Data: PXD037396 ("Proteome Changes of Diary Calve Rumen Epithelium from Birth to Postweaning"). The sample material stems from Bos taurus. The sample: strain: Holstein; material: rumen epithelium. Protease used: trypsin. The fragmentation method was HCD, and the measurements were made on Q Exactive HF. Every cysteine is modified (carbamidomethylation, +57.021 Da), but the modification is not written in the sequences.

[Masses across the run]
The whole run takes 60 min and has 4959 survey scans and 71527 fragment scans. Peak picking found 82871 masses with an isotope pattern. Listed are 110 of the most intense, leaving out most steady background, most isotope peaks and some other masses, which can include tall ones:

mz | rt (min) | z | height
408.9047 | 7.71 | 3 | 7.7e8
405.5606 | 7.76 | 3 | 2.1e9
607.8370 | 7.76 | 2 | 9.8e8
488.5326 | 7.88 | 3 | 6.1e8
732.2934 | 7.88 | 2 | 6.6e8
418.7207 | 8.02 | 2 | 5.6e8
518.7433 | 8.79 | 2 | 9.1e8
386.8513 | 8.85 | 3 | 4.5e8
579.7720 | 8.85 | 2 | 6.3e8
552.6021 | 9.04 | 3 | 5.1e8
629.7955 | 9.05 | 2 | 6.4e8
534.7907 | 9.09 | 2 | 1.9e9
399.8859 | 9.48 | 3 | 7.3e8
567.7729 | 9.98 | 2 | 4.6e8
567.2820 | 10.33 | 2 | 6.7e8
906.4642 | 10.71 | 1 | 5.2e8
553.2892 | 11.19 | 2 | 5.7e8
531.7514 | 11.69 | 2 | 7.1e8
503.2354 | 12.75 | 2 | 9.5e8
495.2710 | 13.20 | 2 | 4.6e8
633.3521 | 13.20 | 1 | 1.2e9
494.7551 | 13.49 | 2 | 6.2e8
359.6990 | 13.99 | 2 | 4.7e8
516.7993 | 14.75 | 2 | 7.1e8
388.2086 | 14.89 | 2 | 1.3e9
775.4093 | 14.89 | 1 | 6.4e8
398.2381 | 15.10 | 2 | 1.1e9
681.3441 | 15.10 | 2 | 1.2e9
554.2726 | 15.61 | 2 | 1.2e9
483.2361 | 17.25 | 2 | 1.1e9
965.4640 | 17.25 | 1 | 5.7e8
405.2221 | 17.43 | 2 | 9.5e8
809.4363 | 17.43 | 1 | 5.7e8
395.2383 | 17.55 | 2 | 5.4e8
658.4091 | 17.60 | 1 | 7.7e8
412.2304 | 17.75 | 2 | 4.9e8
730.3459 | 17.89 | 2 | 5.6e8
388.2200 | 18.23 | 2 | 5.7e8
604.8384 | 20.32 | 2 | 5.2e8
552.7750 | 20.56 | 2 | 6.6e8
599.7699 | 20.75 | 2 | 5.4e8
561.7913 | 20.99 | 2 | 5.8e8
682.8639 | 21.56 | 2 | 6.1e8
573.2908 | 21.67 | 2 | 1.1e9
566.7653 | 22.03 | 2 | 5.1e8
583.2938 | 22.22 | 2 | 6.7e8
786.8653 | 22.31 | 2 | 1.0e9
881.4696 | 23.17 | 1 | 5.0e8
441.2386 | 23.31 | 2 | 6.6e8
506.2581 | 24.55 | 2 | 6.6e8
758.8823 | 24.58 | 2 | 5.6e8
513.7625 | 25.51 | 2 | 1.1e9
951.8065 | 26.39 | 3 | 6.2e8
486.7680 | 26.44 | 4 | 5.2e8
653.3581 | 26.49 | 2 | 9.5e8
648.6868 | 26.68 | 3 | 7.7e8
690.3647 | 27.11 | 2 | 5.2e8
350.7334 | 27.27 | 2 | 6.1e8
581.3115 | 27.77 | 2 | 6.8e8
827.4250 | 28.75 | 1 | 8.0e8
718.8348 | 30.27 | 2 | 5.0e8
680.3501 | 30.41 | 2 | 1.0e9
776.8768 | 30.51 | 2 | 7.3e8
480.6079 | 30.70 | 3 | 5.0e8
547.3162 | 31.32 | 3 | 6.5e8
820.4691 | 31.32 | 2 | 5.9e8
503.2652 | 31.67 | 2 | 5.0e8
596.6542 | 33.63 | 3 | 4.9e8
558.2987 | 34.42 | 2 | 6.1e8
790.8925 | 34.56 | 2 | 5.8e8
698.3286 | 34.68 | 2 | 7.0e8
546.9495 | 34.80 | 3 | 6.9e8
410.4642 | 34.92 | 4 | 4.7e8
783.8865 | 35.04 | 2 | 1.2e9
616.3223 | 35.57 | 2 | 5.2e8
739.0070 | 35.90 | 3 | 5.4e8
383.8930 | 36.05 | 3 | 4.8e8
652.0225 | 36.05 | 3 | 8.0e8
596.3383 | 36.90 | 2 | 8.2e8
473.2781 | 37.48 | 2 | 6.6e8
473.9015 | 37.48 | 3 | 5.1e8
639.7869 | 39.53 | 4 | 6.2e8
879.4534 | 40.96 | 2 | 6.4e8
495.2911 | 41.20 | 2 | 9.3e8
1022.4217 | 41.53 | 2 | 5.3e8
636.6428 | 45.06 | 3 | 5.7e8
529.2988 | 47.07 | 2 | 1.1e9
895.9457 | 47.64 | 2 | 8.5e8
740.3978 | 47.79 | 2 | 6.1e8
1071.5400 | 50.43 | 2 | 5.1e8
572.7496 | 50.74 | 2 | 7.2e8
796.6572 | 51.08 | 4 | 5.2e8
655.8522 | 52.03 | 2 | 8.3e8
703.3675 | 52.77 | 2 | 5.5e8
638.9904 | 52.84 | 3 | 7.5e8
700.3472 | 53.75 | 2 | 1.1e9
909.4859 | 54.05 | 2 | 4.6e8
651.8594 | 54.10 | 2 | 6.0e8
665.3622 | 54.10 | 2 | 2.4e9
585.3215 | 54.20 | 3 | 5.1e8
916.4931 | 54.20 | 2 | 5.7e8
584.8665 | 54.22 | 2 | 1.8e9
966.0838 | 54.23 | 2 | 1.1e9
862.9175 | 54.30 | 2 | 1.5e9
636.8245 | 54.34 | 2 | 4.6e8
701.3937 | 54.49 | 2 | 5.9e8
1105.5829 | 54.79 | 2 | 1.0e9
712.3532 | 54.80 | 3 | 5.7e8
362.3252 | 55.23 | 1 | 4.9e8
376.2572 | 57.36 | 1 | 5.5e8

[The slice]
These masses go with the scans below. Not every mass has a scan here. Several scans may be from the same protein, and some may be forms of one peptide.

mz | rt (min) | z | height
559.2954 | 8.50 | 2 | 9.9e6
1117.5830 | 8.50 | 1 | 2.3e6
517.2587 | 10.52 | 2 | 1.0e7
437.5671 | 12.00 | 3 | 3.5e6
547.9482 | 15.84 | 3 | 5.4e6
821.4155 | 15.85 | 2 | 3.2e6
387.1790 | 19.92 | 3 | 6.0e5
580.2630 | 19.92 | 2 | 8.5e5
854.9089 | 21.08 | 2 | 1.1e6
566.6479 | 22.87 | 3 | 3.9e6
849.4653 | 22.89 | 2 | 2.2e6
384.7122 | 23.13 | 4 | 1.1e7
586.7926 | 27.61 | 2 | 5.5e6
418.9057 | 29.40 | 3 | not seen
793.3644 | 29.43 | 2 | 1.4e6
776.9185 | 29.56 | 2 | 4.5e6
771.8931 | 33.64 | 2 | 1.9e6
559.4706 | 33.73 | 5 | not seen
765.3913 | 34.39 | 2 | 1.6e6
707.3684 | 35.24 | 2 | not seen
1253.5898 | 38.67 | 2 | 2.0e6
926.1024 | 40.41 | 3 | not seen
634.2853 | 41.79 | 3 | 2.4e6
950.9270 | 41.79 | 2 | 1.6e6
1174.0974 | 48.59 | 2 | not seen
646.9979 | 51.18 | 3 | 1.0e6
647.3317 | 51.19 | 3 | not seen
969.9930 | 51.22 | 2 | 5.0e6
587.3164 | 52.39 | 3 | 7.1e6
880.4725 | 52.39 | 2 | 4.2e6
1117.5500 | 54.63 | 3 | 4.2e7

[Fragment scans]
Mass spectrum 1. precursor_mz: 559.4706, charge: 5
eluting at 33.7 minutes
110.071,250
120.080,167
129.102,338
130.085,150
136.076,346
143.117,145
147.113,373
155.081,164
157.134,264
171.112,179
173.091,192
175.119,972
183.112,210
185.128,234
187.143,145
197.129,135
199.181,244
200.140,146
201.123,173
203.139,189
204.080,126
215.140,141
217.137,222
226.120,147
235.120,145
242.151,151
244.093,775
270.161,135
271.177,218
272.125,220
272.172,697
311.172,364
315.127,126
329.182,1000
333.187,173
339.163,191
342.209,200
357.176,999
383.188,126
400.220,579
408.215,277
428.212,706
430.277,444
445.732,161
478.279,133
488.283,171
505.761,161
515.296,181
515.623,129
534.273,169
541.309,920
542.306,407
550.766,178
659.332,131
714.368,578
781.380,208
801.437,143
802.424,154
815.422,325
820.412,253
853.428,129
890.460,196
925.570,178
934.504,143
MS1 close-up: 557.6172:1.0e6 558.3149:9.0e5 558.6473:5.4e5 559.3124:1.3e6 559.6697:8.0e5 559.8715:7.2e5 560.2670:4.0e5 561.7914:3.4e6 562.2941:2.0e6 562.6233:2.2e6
Candidate peptides:
* QVEATVHKGDECQMLGPAQPFHWK	90%
Source protein: Plectin (PLEC, A0A3Q1NIP5)
Annotation:
- imm(H), 110.071
- imm(F), 120.080
- y1-H2O, 129.102
- y1-NH3, 130.085
- y1, 147.113
- a2, 200.140
- int GPA, 226.120
- a3, 329.182
- y2, 333.187
- b3-H2O, 339.163
- b3, 357.176
- a4, 400.220
- b4, 428.212
- y8^2+, 505.761
- y9^2+, 534.273
- y5, 714.368

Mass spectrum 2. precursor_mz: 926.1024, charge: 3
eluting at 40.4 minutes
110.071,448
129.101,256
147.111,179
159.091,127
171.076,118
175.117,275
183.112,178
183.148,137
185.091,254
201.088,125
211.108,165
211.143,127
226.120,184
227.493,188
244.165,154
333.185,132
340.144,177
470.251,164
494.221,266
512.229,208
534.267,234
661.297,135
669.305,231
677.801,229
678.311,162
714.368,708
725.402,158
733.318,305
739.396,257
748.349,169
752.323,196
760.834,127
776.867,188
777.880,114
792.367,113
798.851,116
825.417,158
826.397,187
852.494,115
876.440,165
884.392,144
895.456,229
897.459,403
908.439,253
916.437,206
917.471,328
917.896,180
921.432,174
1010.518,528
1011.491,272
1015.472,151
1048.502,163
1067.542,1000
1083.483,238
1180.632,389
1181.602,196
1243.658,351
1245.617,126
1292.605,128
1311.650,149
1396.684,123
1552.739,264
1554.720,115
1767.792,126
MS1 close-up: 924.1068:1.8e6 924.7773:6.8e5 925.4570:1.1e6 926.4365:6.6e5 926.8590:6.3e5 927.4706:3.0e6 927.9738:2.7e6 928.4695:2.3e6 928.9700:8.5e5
Against scan 1, the neutral mass is about 17.03 Da lighter. The peaks in common include that scan's y1, y2, y5 and y9^2+. Moved by the same mass: scan 1's b3 to 340.144.
Candidate peptides:
* (pyro)-QVEATVHKGDECQMLGPAQPFHWK	99%
Source protein: Plectin (PLEC, A0A3Q1NIP5)
Annotation:
- imm(H), 110.071
- y1-H2O, 129.101
- y1, 147.111
- imm(W), 159.091
- a2, 183.112
- int EA, 201.088
- b2, 211.108
- int QP, 226.120
- y2, 333.185
- b3, 340.144
- y3, 470.251
- b5-H2O, 494.221
- b5, 512.229
- y9^2+, 534.267
- b12^2+, 669.305
- y5, 714.368
- b13^2+, 733.318
- b7, 748.349
- b14^2+, 798.851
- y6-NH3, 825.417
- b8, 876.440
- b9-NH3, 916.437
- y8, 1010.518
- b10, 1048.502
- y9, 1067.542
- y18^2+, 1083.483
- y10, 1180.632
- y11, 1311.650

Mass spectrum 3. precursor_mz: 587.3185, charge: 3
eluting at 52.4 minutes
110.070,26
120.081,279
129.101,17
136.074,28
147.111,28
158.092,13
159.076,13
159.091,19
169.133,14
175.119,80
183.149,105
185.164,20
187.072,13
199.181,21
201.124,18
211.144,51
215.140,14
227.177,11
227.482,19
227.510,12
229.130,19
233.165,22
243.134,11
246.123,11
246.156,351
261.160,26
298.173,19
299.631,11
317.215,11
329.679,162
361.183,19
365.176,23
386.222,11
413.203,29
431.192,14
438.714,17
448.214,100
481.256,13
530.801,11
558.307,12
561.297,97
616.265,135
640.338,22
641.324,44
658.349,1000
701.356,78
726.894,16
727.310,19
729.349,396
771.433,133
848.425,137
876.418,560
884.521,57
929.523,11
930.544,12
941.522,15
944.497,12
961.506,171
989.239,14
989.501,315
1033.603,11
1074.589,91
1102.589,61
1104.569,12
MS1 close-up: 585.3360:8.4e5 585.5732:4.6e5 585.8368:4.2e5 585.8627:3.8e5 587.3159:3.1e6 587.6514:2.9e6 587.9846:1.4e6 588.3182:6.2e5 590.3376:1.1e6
Candidate peptides:
* RDEASGLFLLPLSDAR	99%
Source protein: Plectin (PLEC, A0A3Q1NIP5)
Annotation:
- imm(F), 120.081
- y1-NH3, 158.092
- int AS, 159.076
- y1, 175.119
- int LP-CO, 183.149
- int DA, 187.072
- int LS, 201.124
- int LP, 211.144
- y2-NH3, 229.130
- int LF-CO, 233.165
- y2, 246.156
- int LF, 261.160
- int PLS, 298.173
- b6-H2O^2+, 299.631
- y6^2+, 329.679
- y3, 361.183
- b7^2+, 365.176
- y7^2+, 386.222
- int PLSD, 413.203
- y4-NH3, 431.192
- b8^2+, 438.714
- y4, 448.214
- y5, 561.297
- b6, 616.265
- y6-H2O, 640.338
- y6-NH3, 641.324
- y6, 658.349
- a7, 701.356
- b7, 729.349
- y7, 771.433
- a8, 848.425
- b8, 876.418
- y8, 884.521
- a9, 961.506
- b9, 989.501
- a10, 1074.589
- b10, 1102.589

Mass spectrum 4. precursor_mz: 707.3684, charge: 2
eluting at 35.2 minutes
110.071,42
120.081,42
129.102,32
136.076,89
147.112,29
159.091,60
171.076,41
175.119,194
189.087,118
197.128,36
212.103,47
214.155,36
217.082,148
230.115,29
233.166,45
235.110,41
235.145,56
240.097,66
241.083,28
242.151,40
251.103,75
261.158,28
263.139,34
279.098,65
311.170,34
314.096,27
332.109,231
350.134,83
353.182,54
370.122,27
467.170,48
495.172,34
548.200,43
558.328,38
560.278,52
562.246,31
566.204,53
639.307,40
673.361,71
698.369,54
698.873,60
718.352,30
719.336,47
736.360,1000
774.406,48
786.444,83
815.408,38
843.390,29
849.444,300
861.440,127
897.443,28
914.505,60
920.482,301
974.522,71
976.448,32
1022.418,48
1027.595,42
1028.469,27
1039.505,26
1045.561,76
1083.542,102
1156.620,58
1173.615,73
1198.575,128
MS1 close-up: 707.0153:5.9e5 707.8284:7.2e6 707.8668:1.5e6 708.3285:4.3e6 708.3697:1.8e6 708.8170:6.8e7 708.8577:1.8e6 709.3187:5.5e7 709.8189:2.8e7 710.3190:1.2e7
Candidate peptides:
* QEELQLLEQQR	90%
Source protein: Plectin (PLEC, A0A3Q1NIP5)
Annotation:
- y1, 175.119
- a2, 230.115
- b2-H2O, 240.097
- b2-NH3, 241.083
- b3-NH3, 370.122
- y4, 560.278
- y5, 673.361
- parent-H2O^2+, 698.369
- parent-H2O^2+ isotope, 698.873
- y6, 786.444
- y7, 914.505
- y8, 1027.595
- y9, 1156.620

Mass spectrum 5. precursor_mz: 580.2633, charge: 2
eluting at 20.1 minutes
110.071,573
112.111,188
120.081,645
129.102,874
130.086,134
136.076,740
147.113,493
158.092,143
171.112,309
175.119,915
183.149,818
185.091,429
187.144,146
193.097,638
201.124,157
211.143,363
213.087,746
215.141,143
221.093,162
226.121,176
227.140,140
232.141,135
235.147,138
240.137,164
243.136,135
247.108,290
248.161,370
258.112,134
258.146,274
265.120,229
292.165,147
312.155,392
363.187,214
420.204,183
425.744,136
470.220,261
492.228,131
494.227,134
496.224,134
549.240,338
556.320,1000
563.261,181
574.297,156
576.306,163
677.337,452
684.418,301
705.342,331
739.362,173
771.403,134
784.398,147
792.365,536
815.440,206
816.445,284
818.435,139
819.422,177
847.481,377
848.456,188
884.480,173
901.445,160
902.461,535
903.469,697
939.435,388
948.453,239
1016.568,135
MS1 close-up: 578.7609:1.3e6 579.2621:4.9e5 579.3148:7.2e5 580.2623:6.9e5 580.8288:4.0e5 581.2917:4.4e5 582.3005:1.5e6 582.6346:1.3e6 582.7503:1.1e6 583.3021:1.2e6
Candidate peptides:
* GYFDKEMNR	99%
Source protein: Plectin (PLEC, A0A3Q1NIP5)
Annotation:
- imm(F), 120.081
- imm(Y), 136.076
- y1-NH3, 158.092
- y1, 175.119
- a2, 193.097
- b2, 221.093
- y3, 420.204
- y7^2+, 470.220
- y4, 549.240
- y5, 677.337
- y6, 792.365
- y7, 939.435

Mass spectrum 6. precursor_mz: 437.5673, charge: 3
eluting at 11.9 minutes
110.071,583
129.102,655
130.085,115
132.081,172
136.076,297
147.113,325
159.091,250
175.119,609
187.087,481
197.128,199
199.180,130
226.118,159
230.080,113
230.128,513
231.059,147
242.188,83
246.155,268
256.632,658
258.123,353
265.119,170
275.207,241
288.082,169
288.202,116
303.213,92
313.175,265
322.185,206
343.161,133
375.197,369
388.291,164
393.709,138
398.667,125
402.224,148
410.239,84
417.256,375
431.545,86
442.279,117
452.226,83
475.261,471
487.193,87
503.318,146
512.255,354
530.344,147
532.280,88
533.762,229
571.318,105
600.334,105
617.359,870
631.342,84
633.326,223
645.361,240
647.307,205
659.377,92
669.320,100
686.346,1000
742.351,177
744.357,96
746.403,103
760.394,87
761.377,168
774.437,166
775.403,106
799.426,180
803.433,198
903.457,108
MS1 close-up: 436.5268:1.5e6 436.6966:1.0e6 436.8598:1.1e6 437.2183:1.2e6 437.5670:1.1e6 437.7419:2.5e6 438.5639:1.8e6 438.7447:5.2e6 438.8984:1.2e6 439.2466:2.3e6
Candidate peptides:
* RLTAEDLHEAR	99%
Source protein: Plectin (PLEC, A0A3Q1NIP5)
Annotation:
- imm(H), 110.071
- y1, 175.119
- y2, 246.155
- y4^2+, 256.632
- y5^2+, 313.175
- y3, 375.197
- b4, 442.279
- y4, 512.255
- b5, 571.318
- b6-NH3, 669.320
- b6, 686.346
- b7, 799.426

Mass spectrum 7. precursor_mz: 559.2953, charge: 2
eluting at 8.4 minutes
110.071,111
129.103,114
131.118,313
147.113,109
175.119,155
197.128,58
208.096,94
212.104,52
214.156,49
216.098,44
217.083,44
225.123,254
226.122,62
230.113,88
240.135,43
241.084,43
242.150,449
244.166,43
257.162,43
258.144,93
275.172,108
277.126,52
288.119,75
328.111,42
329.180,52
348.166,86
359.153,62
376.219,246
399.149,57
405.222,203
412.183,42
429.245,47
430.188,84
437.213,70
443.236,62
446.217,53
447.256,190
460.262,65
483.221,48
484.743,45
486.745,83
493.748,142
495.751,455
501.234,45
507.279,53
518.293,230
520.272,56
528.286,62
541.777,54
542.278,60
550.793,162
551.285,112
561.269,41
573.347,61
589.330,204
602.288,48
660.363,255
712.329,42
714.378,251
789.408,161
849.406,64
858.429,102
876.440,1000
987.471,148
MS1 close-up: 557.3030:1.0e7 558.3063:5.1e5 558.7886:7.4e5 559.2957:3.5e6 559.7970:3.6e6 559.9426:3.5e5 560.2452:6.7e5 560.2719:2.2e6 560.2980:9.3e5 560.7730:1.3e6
Candidate peptides:
* LQSEAAAATQK	99%
Source protein: Plectin (PLEC, A0A3Q1NIP5)
Annotation:
- y1-H2O, 129.103
- y1, 147.113
- int TQ-H2O, 212.104
- a2, 214.156
- int QS, 216.098
- int SE, 217.083
- b2-NH3, 225.123
- int TQ, 230.113
- b2, 242.150
- y2-H2O, 257.162
- y2-NH3, 258.144
- y2, 275.172
- int SEA, 288.119
- b3, 329.180
- int SEAA, 359.153
- y3, 376.219
- y4-H2O, 429.245
- y4, 447.256
- y10-H2O^2+, 493.748
- y5, 518.293
- y6, 589.330
- y7, 660.363
- y8, 789.408
- y9-H2O, 858.429
- y9, 876.440
- y10-NH3, 987.471

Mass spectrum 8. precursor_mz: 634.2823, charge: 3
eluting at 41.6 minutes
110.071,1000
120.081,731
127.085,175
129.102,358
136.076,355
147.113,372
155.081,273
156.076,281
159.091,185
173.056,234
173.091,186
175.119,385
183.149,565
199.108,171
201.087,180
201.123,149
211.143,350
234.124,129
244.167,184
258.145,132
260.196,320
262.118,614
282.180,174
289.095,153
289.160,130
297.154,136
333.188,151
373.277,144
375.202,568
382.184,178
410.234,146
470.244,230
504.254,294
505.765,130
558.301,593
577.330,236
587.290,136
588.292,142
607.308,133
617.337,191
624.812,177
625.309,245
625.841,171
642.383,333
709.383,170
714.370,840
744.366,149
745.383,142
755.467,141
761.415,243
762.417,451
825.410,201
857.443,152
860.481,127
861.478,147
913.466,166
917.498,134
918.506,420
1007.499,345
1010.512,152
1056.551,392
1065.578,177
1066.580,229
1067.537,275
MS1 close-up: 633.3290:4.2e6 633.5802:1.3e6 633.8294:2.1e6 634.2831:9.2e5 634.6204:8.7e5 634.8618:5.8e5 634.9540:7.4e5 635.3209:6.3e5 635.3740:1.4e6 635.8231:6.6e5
Compared with scan 1, the neutral mass is about 892.49 Da lighter. Recurring here: scan 1's y1, y2, y5 and y8^2+.
Candidate peptides:
* GDECQMLGPAQPFHWK	99%
Source protein: Plectin (PLEC, A0A3Q1NIP5)
Annotation:
- imm(H), 110.071
- imm(F), 120.081
- y1-H2O, 129.102
- y1, 147.113
- imm(W), 159.091
- b2, 173.056
- int PAQ, 297.154
- y2, 333.188
- int PFH, 382.184
- y3, 470.244
- y8^2+, 505.765
- y5, 714.370
- y6-NH3, 825.410
- y7, 913.466
- y8, 1010.512
- y9, 1067.537

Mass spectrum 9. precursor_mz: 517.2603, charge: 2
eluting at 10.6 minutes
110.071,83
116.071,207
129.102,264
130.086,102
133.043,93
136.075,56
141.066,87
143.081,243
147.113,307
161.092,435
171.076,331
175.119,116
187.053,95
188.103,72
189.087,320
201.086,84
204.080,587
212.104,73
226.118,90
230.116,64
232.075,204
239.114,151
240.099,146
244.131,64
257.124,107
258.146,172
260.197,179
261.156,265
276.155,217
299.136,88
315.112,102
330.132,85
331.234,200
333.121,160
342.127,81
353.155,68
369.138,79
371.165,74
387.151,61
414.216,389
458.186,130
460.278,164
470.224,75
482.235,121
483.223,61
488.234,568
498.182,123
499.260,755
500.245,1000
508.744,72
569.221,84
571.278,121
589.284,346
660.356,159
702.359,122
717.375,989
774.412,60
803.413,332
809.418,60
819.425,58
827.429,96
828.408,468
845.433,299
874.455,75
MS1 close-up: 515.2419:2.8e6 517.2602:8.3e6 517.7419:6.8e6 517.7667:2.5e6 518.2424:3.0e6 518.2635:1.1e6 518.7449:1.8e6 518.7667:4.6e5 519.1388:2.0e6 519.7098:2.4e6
Candidate peptides:
* STQGAEEALK	99%
Source protein: Plectin (PLEC, A0A3Q1NIP5)
Annotation:
- y1-H2O, 129.102
- y1-NH3, 130.086
- y1, 147.113
- a2, 161.092
- b2-H2O, 171.076
- b2, 189.087
- int QGA, 257.124
- y2, 260.197
- b3-H2O, 299.136
- int AEE, 330.132
- y3, 331.234
- int GAEE, 387.151
- y8-H2O^2+, 414.216
- y4, 460.278
- parent-NH3^2+, 508.744
- y6, 660.356
- y7, 717.375
- y8-H2O, 827.429
- y8-NH3, 828.408
- y8, 845.433

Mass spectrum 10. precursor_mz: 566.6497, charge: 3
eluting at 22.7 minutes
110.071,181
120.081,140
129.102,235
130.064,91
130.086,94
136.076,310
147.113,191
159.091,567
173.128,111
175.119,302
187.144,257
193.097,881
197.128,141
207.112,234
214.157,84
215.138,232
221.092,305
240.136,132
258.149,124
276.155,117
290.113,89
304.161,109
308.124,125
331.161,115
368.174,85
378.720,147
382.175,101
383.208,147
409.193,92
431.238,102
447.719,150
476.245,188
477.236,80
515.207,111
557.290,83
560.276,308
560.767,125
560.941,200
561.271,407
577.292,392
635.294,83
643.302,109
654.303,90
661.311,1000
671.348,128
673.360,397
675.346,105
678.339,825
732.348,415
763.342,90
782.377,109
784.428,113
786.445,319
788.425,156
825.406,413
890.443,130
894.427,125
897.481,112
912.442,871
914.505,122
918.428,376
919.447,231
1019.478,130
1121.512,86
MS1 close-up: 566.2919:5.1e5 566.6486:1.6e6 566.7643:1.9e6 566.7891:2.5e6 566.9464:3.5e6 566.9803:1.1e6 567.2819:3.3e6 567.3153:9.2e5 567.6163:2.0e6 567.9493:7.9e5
Against scan 4, the neutral mass is about 284.21 Da heavier. Recurring here: that scan's y1, y4, y5, y6 and y7.
Candidate peptides:
* RKQEELQLLEQQR	90%
Source protein: Plectin (PLEC, A0A3Q1NIP5)
Annotation:
- y1, 175.119
- y3, 431.238
- y4, 560.276
- b5, 671.348
- y5, 673.360
- b6, 784.428
- y6, 786.445
- y7-NH3, 897.481
- y7, 914.505
Further peaks fit a co-eluting peptide: GYSFTTTAER, 2+, precursor 566.76. Ions: b2 221.092, y2 304.161, b3 308.124, y4 476.245, y5 577.292, y6 678.339, y7 825.406, y8 912.442

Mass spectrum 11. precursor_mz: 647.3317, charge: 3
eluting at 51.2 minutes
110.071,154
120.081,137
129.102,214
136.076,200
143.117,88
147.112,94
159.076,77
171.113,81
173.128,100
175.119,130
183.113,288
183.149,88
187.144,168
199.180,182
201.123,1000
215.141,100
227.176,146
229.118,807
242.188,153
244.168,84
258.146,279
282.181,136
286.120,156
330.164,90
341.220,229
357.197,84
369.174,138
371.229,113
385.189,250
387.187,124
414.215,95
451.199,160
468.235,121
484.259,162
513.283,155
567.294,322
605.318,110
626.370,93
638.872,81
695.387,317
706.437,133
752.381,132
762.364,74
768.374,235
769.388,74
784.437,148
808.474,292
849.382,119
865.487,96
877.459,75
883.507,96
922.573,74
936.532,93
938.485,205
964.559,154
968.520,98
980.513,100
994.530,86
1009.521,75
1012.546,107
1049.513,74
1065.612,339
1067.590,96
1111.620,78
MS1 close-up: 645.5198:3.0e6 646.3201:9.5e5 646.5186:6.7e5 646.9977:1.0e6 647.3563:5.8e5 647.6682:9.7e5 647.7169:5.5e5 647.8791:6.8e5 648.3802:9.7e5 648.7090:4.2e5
Candidate peptides:
* TLLQGSGCLAGIYLEESK picked at isotope +1	90%
Source protein: Plectin (PLEC, A0A3Q1NIP5)
Annotation:
- y1-H2O, 129.102
- imm(Y), 136.076
- y1, 147.112
- a2, 187.144
- b2, 215.141
- y5, 605.318
- y6, 768.374
- y8, 938.485
- y9, 1009.521

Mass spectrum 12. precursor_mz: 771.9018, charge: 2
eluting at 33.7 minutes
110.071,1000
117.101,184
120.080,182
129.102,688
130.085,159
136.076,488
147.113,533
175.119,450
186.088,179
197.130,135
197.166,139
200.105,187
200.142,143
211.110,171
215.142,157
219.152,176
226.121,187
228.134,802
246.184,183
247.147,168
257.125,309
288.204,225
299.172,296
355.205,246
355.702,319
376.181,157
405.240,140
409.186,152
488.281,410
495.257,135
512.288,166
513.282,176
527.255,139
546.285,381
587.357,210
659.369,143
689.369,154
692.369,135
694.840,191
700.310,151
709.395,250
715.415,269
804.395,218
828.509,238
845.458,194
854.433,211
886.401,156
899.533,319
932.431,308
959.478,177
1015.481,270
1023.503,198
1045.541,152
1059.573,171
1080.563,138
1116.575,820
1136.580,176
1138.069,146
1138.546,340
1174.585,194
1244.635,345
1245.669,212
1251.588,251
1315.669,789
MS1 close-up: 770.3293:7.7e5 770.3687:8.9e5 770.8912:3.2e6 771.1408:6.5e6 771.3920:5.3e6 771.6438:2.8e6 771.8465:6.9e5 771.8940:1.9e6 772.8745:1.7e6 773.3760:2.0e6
Candidate peptides:
* VQAQGCALQVAELR	99%
Source protein: Aldehyde dehydrogenase family 16 member A1 (ALDH16A1, A6QR56)
Annotation:
- y1, 175.119
- a2, 200.142
- b2-NH3, 211.110
- b2, 228.134
- int AQG, 257.125
- y2, 288.204
- b3, 299.172
- y4, 488.281
- y5, 587.357
- y6, 715.415
- y7, 828.509
- y8, 899.533
- y9, 1059.573
- y10, 1116.575
- y11, 1244.635
- y12, 1315.669

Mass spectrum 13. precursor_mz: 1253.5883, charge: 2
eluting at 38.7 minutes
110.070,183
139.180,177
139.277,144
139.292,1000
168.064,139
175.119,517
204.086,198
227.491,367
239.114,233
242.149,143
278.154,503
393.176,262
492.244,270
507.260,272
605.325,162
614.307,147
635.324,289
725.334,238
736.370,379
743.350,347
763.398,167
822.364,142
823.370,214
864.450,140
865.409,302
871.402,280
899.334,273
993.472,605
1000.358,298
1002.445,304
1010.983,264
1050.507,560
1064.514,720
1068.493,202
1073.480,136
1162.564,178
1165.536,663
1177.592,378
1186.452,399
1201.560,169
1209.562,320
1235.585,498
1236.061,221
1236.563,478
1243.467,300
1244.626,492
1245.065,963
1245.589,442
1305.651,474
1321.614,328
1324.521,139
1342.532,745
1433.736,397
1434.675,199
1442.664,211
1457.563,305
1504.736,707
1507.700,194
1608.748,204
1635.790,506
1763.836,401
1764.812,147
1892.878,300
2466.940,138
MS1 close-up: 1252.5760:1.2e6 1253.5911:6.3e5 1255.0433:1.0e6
Candidate peptides:
* LQEDKEQMAQQLAQETQGFQR	90%
Source protein: Plectin (PLEC, A0A3Q1NIP5)
Annotation:
- y1, 175.119
- b2, 242.149
- y4, 507.260
- b5, 614.307
- y5, 635.324
- b6-H2O, 725.334
- y6, 736.370
- b6, 743.350
- y7, 865.409
- b7, 871.402
- y8, 993.472
- b8, 1002.445
- y17^2+, 1010.983
- y9, 1064.514
- y18^2+, 1068.493
- b9, 1073.480
- y10, 1177.592
- b10, 1201.560
- parent-NH3^2+, 1245.065
- y11, 1305.651
- y12, 1433.736
- b12, 1442.664
- y13, 1504.736
- y14, 1635.790
- y15, 1763.836
- y16, 1892.878

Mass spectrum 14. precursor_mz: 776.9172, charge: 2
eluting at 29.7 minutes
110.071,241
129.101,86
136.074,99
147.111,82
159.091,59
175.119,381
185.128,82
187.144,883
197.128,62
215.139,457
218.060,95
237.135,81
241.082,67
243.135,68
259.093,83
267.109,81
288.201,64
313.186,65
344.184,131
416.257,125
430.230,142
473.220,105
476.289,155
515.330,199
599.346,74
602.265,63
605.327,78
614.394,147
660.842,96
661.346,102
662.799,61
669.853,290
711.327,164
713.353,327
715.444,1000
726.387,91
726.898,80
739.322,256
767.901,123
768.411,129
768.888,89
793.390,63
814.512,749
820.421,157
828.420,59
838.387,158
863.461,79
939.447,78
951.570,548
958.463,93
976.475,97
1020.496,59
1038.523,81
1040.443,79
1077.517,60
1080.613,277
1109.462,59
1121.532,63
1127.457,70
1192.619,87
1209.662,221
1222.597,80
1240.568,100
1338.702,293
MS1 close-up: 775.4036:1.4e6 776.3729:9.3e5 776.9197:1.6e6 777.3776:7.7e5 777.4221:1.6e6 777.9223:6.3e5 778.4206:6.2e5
Candidate peptides:
* TLEEEHVTVVQLR	99%
Source protein: Plectin (PLEC, A0A3Q1NIP5)
Annotation:
- imm(H), 110.071
- y1, 175.119
- a2, 187.144
- b2-H2O, 197.128
- b2, 215.139
- int HV, 237.135
- int EE-H2O, 241.082
- int LE, 243.135
- int EE, 259.093
- int EH, 267.109
- y2, 288.201
- b3, 344.184
- y3, 416.257
- b4, 473.220
- y8^2+, 476.289
- y4, 515.330
- b5, 602.265
- y10^2+, 605.327
- y5, 614.394
- y11-H2O^2+, 660.842
- y11-NH3^2+, 661.346
- y11^2+, 669.853
- a6, 711.327
- y6, 715.444
- y12^2+, 726.387
- b6, 739.322
- parent-H2O^2+, 767.901
- parent-NH3^2+, 768.411
- y7, 814.512
- b7, 838.387
- b8, 939.447
- y8, 951.570
- b9-H2O, 1020.496
- b9, 1038.523
- y9, 1080.613
- y10-NH3, 1192.619
- y10, 1209.662
- y11, 1338.702

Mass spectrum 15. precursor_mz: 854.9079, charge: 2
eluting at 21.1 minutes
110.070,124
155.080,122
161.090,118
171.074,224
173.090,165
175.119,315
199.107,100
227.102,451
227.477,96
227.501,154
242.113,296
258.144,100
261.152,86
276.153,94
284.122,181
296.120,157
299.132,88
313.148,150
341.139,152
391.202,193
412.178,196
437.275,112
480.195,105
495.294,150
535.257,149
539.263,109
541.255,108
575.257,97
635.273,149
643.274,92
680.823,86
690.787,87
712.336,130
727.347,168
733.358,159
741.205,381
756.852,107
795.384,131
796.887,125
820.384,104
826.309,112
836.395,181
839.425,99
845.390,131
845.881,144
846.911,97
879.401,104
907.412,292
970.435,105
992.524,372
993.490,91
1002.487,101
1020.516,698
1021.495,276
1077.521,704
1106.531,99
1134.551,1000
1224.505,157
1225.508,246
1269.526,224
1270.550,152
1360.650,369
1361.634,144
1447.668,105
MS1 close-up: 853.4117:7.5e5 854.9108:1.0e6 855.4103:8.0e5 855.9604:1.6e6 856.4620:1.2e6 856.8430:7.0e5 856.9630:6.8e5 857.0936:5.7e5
Candidate peptides:
* RYASGPTSSLGGPESTAA	99%
Source protein: Plectin (PLEC, A0A3Q1NIP5)
Annotation:
- y2, 161.090
- int SGP, 242.113
- int SLG, 258.144
- int GPE, 284.122
- int ASGP, 313.148
- int GGPE, 341.139
- b3, 391.202
- b5, 535.257
- b11^2+, 539.263
- y6, 575.257
- b14^2+, 680.823
- b7, 733.358
- b8, 820.384
- parent-H2O^2+, 845.881
- b9, 907.412
- b10-H2O, 1002.487
- b10, 1020.516
- b11, 1077.521
- b12, 1134.551
- b14, 1360.650
- b15, 1447.668

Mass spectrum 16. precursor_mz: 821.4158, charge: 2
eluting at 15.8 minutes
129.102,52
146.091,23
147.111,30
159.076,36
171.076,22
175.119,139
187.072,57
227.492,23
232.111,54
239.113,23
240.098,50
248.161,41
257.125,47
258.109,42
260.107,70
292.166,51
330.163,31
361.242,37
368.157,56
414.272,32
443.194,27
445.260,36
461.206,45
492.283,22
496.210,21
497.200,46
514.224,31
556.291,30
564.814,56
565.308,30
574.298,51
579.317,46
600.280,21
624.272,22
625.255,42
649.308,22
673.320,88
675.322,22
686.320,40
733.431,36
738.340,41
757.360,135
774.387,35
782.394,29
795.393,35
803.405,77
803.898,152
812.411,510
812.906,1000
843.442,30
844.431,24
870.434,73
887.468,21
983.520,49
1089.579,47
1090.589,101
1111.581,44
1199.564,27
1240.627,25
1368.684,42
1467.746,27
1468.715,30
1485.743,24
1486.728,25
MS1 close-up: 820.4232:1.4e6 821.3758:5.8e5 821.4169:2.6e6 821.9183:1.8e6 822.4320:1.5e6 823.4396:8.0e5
Candidate peptides:
* QQQEQLLAEENRR	99%
Source protein: Plectin (PLEC, A0A3Q1NIP5)
Annotation:
- y1, 175.119
- b2-H2O, 239.113
- b2-NH3, 240.098
- b2, 257.125
- int QE, 258.109
- b3-NH3, 368.157
- y3, 445.260
- b4-H2O, 496.210
- b4-NH3, 497.200
- b4, 514.224
- y4-H2O, 556.291
- y9^2+, 564.814
- y4, 574.298
- b5-H2O, 624.272
- b5-NH3, 625.255
- y5-NH3, 686.320
- b6-NH3, 738.340
- y6-NH3, 757.360
- y6, 774.387
- parent-H2O^2+, 812.411
- parent-NH3^2+, 812.906
- y7-NH3, 870.434
- y7, 887.468
- y8-NH3, 983.520
- y9-NH3, 1111.581
- y10-NH3, 1240.627
- y11-NH3, 1368.684
- b12, 1467.746

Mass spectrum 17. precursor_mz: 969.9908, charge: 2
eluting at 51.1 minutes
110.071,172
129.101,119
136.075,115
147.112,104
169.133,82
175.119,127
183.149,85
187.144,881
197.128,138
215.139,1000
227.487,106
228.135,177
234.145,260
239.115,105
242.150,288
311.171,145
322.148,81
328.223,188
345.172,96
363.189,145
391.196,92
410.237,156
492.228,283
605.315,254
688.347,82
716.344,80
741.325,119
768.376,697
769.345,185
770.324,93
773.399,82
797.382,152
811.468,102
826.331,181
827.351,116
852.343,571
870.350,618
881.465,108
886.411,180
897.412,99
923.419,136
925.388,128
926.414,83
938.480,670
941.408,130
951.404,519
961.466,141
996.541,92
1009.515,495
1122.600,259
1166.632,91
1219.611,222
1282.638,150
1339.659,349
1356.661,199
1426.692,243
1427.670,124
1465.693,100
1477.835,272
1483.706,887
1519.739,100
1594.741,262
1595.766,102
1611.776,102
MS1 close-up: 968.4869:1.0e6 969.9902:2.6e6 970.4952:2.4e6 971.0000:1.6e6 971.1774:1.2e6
Candidate peptides:
* TLLQGSGCLAGIYLEESK	99%
Source protein: Plectin (PLEC, A0A3Q1NIP5)
Annotation:
- y1-H2O, 129.101
- imm(Y), 136.075
- y1, 147.112
- a2, 187.144
- b2-H2O, 197.128
- b2, 215.139
- y2, 234.145
- int LQ, 242.150
- b3, 328.223
- y3-H2O, 345.172
- y3, 363.189
- y4, 492.228
- y5, 605.315
- y6, 768.376
- y15-H2O^2+, 797.382
- y7, 881.465
- y8, 938.480
- parent-NH3^2+, 961.466
- y9, 1009.515
- y10, 1122.600
- y11, 1282.638
- y12, 1339.659
- y13, 1426.692
- y14-H2O, 1465.693
- y14, 1483.706
- y15-NH3, 1594.741
- y15, 1611.776

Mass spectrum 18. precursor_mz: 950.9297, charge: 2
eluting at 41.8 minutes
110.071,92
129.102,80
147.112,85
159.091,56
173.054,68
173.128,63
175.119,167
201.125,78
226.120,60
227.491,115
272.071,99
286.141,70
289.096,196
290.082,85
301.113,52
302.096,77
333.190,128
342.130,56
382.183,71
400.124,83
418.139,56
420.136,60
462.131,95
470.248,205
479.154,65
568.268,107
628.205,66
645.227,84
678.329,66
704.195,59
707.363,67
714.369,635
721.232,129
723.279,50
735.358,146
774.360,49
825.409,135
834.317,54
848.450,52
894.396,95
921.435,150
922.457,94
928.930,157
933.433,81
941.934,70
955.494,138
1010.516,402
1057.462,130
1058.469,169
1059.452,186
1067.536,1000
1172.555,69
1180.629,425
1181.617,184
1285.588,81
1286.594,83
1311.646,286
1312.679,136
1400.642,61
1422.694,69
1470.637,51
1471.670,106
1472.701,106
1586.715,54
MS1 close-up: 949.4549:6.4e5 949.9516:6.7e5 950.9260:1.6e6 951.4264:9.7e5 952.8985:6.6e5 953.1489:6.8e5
Same neutral mass as scan 8, in a different charge state and at about the same time. Recurring here: that scan's b2, y1, y2, y3, y5, y8 and y9.
Candidate peptides:
* GDECQMLGPAQPFHWK	99%
Source protein: Plectin (PLEC, A0A3Q1NIP5)
Annotation:
- imm(H), 110.071
- y1-H2O, 129.102
- y1, 147.112
- imm(W), 159.091
- b2, 173.054
- int EC-H2O, 272.071
- int CQ, 289.096
- int EC, 290.082
- b3, 302.096
- y2, 333.190
- int PFH, 382.183
- int ECQ-H2O, 400.124
- int ECQ, 418.139
- int CQM, 420.136
- b4, 462.131
- y3, 470.248
- int PAQPFH, 678.329
- b6-NH3, 704.195
- y5, 714.369
- b6, 721.232
- y6-NH3, 825.409
- b7, 834.317
- parent-H2O^2+, 941.934
- y8, 1010.516
- y9, 1067.536
- y10, 1180.629
- y11, 1311.646
- y12-NH3, 1422.694

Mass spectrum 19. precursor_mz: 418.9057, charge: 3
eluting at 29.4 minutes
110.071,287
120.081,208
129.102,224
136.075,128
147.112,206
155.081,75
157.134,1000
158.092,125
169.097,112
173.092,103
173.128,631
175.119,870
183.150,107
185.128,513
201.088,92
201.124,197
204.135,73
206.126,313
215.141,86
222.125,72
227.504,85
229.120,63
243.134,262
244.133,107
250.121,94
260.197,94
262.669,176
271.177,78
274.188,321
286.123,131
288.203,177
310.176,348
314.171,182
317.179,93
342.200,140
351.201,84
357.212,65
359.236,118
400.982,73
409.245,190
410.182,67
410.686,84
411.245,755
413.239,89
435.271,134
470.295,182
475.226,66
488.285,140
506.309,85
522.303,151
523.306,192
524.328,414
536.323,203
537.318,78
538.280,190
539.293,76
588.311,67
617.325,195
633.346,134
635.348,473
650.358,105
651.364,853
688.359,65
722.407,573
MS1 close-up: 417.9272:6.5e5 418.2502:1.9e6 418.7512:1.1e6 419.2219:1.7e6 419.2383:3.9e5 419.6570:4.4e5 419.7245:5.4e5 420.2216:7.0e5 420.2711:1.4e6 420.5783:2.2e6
Candidate peptides:
* KDLIPAEEALR	99%
Source protein: Plectin (PLEC, A0A3Q1NIP5)
Annotation:
- y1-NH3, 158.092
- y1, 175.119
- b2, 244.133
- y2-NH3, 271.177
- y2, 288.203
- b3, 357.212
- y3, 359.236
- b4, 470.295
- y4, 488.285
- y5, 617.325
- y6, 688.359

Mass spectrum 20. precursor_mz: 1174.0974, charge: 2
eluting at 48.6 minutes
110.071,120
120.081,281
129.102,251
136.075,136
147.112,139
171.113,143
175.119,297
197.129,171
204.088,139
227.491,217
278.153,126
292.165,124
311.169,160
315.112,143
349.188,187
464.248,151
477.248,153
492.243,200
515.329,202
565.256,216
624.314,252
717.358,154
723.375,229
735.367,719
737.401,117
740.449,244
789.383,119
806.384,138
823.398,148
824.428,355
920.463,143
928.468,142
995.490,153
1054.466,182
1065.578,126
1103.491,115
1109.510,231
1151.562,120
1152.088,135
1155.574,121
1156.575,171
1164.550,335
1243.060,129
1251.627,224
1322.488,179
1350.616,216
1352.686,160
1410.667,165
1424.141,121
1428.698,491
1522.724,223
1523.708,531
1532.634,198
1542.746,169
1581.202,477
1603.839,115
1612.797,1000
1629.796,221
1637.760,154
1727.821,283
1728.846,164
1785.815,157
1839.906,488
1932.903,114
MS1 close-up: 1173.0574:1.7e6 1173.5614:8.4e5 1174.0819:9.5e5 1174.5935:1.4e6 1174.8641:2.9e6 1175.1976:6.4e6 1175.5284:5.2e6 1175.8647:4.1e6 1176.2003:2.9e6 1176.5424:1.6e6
Candidate peptides:
* AVTGYKDPYTGEQISLFQAMK	90%
Source protein: Plectin (PLEC, A0A3Q1NIP5)
Annotation:
- imm(F), 120.081
- y1-H2O, 129.102
- imm(Y), 136.075
- y1, 147.112
- b2, 171.113
- y2, 278.153
- int YK, 292.165
- b4-H2O, 311.169
- y3, 349.188
- a5, 464.248
- y4, 477.248
- b5, 492.243
- y5, 624.314
- b7-H2O, 717.358
- b7, 735.367
- y6, 737.401
- y7, 824.428
- y16^2+, 928.468
- b9, 995.490
- y9, 1065.578
- y11, 1251.627
- y12, 1352.686
- b13, 1410.667
- b14, 1523.708
- y14, 1612.797
- y15, 1727.821

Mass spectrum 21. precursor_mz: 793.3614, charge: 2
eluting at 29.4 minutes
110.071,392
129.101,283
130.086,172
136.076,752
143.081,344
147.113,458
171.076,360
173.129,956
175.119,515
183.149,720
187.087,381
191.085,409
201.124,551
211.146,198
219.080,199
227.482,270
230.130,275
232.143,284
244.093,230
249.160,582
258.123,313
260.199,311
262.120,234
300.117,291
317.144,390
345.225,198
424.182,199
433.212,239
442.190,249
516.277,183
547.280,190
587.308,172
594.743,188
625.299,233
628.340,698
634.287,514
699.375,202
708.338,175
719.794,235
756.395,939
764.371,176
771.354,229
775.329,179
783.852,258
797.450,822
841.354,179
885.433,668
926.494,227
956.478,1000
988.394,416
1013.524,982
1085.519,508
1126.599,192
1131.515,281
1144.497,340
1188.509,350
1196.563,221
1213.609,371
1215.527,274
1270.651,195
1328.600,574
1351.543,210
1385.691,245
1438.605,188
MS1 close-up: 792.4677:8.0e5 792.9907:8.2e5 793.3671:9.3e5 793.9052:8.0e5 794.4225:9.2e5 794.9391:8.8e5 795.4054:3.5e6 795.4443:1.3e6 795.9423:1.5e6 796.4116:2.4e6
Candidate peptides:
* AWDQEAEGAGPELGR	99%
Source protein: Aldehyde dehydrogenase family 16 member A1 (ALDH16A1, A6QR56)
Annotation:
- y1, 175.119
- a2, 230.130
- y2, 232.143
- b2, 258.123
- y3, 345.225
- y6, 628.340
- y7, 699.375
- y8, 756.395
- y9, 885.433
- y10, 956.478
- y11, 1085.519
- y12-NH3, 1196.563
- y13, 1328.600

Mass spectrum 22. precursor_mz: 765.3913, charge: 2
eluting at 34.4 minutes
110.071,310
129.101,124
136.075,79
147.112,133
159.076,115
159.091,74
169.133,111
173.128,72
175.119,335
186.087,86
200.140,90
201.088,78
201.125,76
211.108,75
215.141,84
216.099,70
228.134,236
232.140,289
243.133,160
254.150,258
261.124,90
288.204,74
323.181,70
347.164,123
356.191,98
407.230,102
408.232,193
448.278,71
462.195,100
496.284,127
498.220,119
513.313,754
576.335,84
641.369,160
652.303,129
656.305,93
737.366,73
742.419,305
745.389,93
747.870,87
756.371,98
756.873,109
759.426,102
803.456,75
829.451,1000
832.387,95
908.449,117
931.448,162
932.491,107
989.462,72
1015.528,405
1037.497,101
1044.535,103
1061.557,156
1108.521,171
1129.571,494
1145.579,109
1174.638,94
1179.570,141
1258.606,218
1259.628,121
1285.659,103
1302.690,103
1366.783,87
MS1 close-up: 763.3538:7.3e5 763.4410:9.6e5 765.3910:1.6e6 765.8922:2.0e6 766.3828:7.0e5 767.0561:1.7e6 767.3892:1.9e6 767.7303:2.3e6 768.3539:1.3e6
Candidate peptides:
* ASLENWSTQPGAIR	99%
Source protein: Aldehyde dehydrogenase family 16 member A1 (ALDH16A1, A6QR56)
Annotation:
- b2, 159.076
- imm(W), 159.091
- int SL-CO, 173.128
- y1, 175.119
- int SL, 201.125
- int LE, 243.133
- b3-H2O, 254.150
- y2, 288.204
- y5-NH3, 496.284
- b5-NH3, 498.220
- y5, 513.313
- y6, 641.369
- y7, 742.419
- parent-NH3^2+, 756.873
- y8, 829.451
- y9, 1015.528
- y10, 1129.571
- y11, 1258.606
Further peaks fit a co-eluting peptide: VQQLEEQVQSLTK, 2+, precursor 765.41. Ions: y1 147.112, b2 228.134, b3 356.191, y4 448.278, y5 576.335, y7 803.456, y11 1302.690

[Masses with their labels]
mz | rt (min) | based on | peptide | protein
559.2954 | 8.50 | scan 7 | LQSEAAAATQK | PLEC
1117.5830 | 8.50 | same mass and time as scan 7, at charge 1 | LQSEAAAATQK | PLEC
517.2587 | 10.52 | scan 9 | STQGAEEALK | PLEC
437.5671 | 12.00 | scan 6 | RLTAEDLHEAR | PLEC
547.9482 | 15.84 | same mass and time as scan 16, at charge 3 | QQQEQLLAEENRR | PLEC
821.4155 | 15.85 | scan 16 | QQQEQLLAEENRR | PLEC
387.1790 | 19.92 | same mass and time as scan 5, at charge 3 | GYFDKEMNR | PLEC
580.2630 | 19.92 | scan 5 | GYFDKEMNR | PLEC
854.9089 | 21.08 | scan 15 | RYASGPTSSLGGPESTAA | PLEC
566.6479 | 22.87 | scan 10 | RKQEELQLLEQQR | PLEC
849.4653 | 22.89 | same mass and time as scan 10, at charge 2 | RKQEELQLLEQQR | PLEC
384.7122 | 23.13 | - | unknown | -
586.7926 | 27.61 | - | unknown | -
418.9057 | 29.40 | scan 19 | KDLIPAEEALR | PLEC
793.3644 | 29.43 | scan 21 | AWDQEAEGAGPELGR | ALDH16A1
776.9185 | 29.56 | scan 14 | TLEEEHVTVVQLR | PLEC
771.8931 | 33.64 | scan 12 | VQAQGCALQVAELR | ALDH16A1
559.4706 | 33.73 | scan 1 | QVEATVHKGDECQMLGPAQPFHWK | PLEC
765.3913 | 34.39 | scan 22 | ASLENWSTQPGAIR | ALDH16A1
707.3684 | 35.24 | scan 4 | QEELQLLEQQR | PLEC
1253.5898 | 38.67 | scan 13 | LQEDKEQMAQQLAQETQGFQR | PLEC
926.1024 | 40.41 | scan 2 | (pyro)-QVEATVHKGDECQMLGPAQPFHWK | PLEC
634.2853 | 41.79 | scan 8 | GDECQMLGPAQPFHWK | PLEC
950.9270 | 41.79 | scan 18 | GDECQMLGPAQPFHWK | PLEC
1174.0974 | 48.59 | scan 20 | AVTGYKDPYTGEQISLFQAMK | PLEC
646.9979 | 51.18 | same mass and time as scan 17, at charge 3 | TLLQGSGCLAGIYLEESK | PLEC
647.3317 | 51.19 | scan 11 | TLLQGSGCLAGIYLEESK picked at isotope +1 | PLEC
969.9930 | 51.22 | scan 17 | TLLQGSGCLAGIYLEESK | PLEC
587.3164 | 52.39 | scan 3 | RDEASGLFLLPLSDAR | PLEC
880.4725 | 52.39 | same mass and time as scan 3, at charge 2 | RDEASGLFLLPLSDAR | PLEC
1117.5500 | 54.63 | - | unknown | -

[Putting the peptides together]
- Scans 1, 2, 3, 4, 5, 6, 7, 8, 9, 10, 11, 13, 14, 15, 16, 17, 18, 19 and 20: 16 peptides of Plectin (PLEC, A0A3Q1NIP5). These scans cover residues 801-824, 1110-1119, 1608-1620, 1752-1762, 2359-2379, 2581-2606, 2784-2804, 3360-3377, 3503-3511, 3657-3667, 3799-3809, 3877-3892 and 4541-4558 of its 4558 residues.
- Scans 12, 21 and 22: 3 peptides of Aldehyde dehydrogenase family 16 member A1 (ALDH16A1, A6QR56). These scans cover residues 88-101, 636-649 and 772-786 of its 800 residues.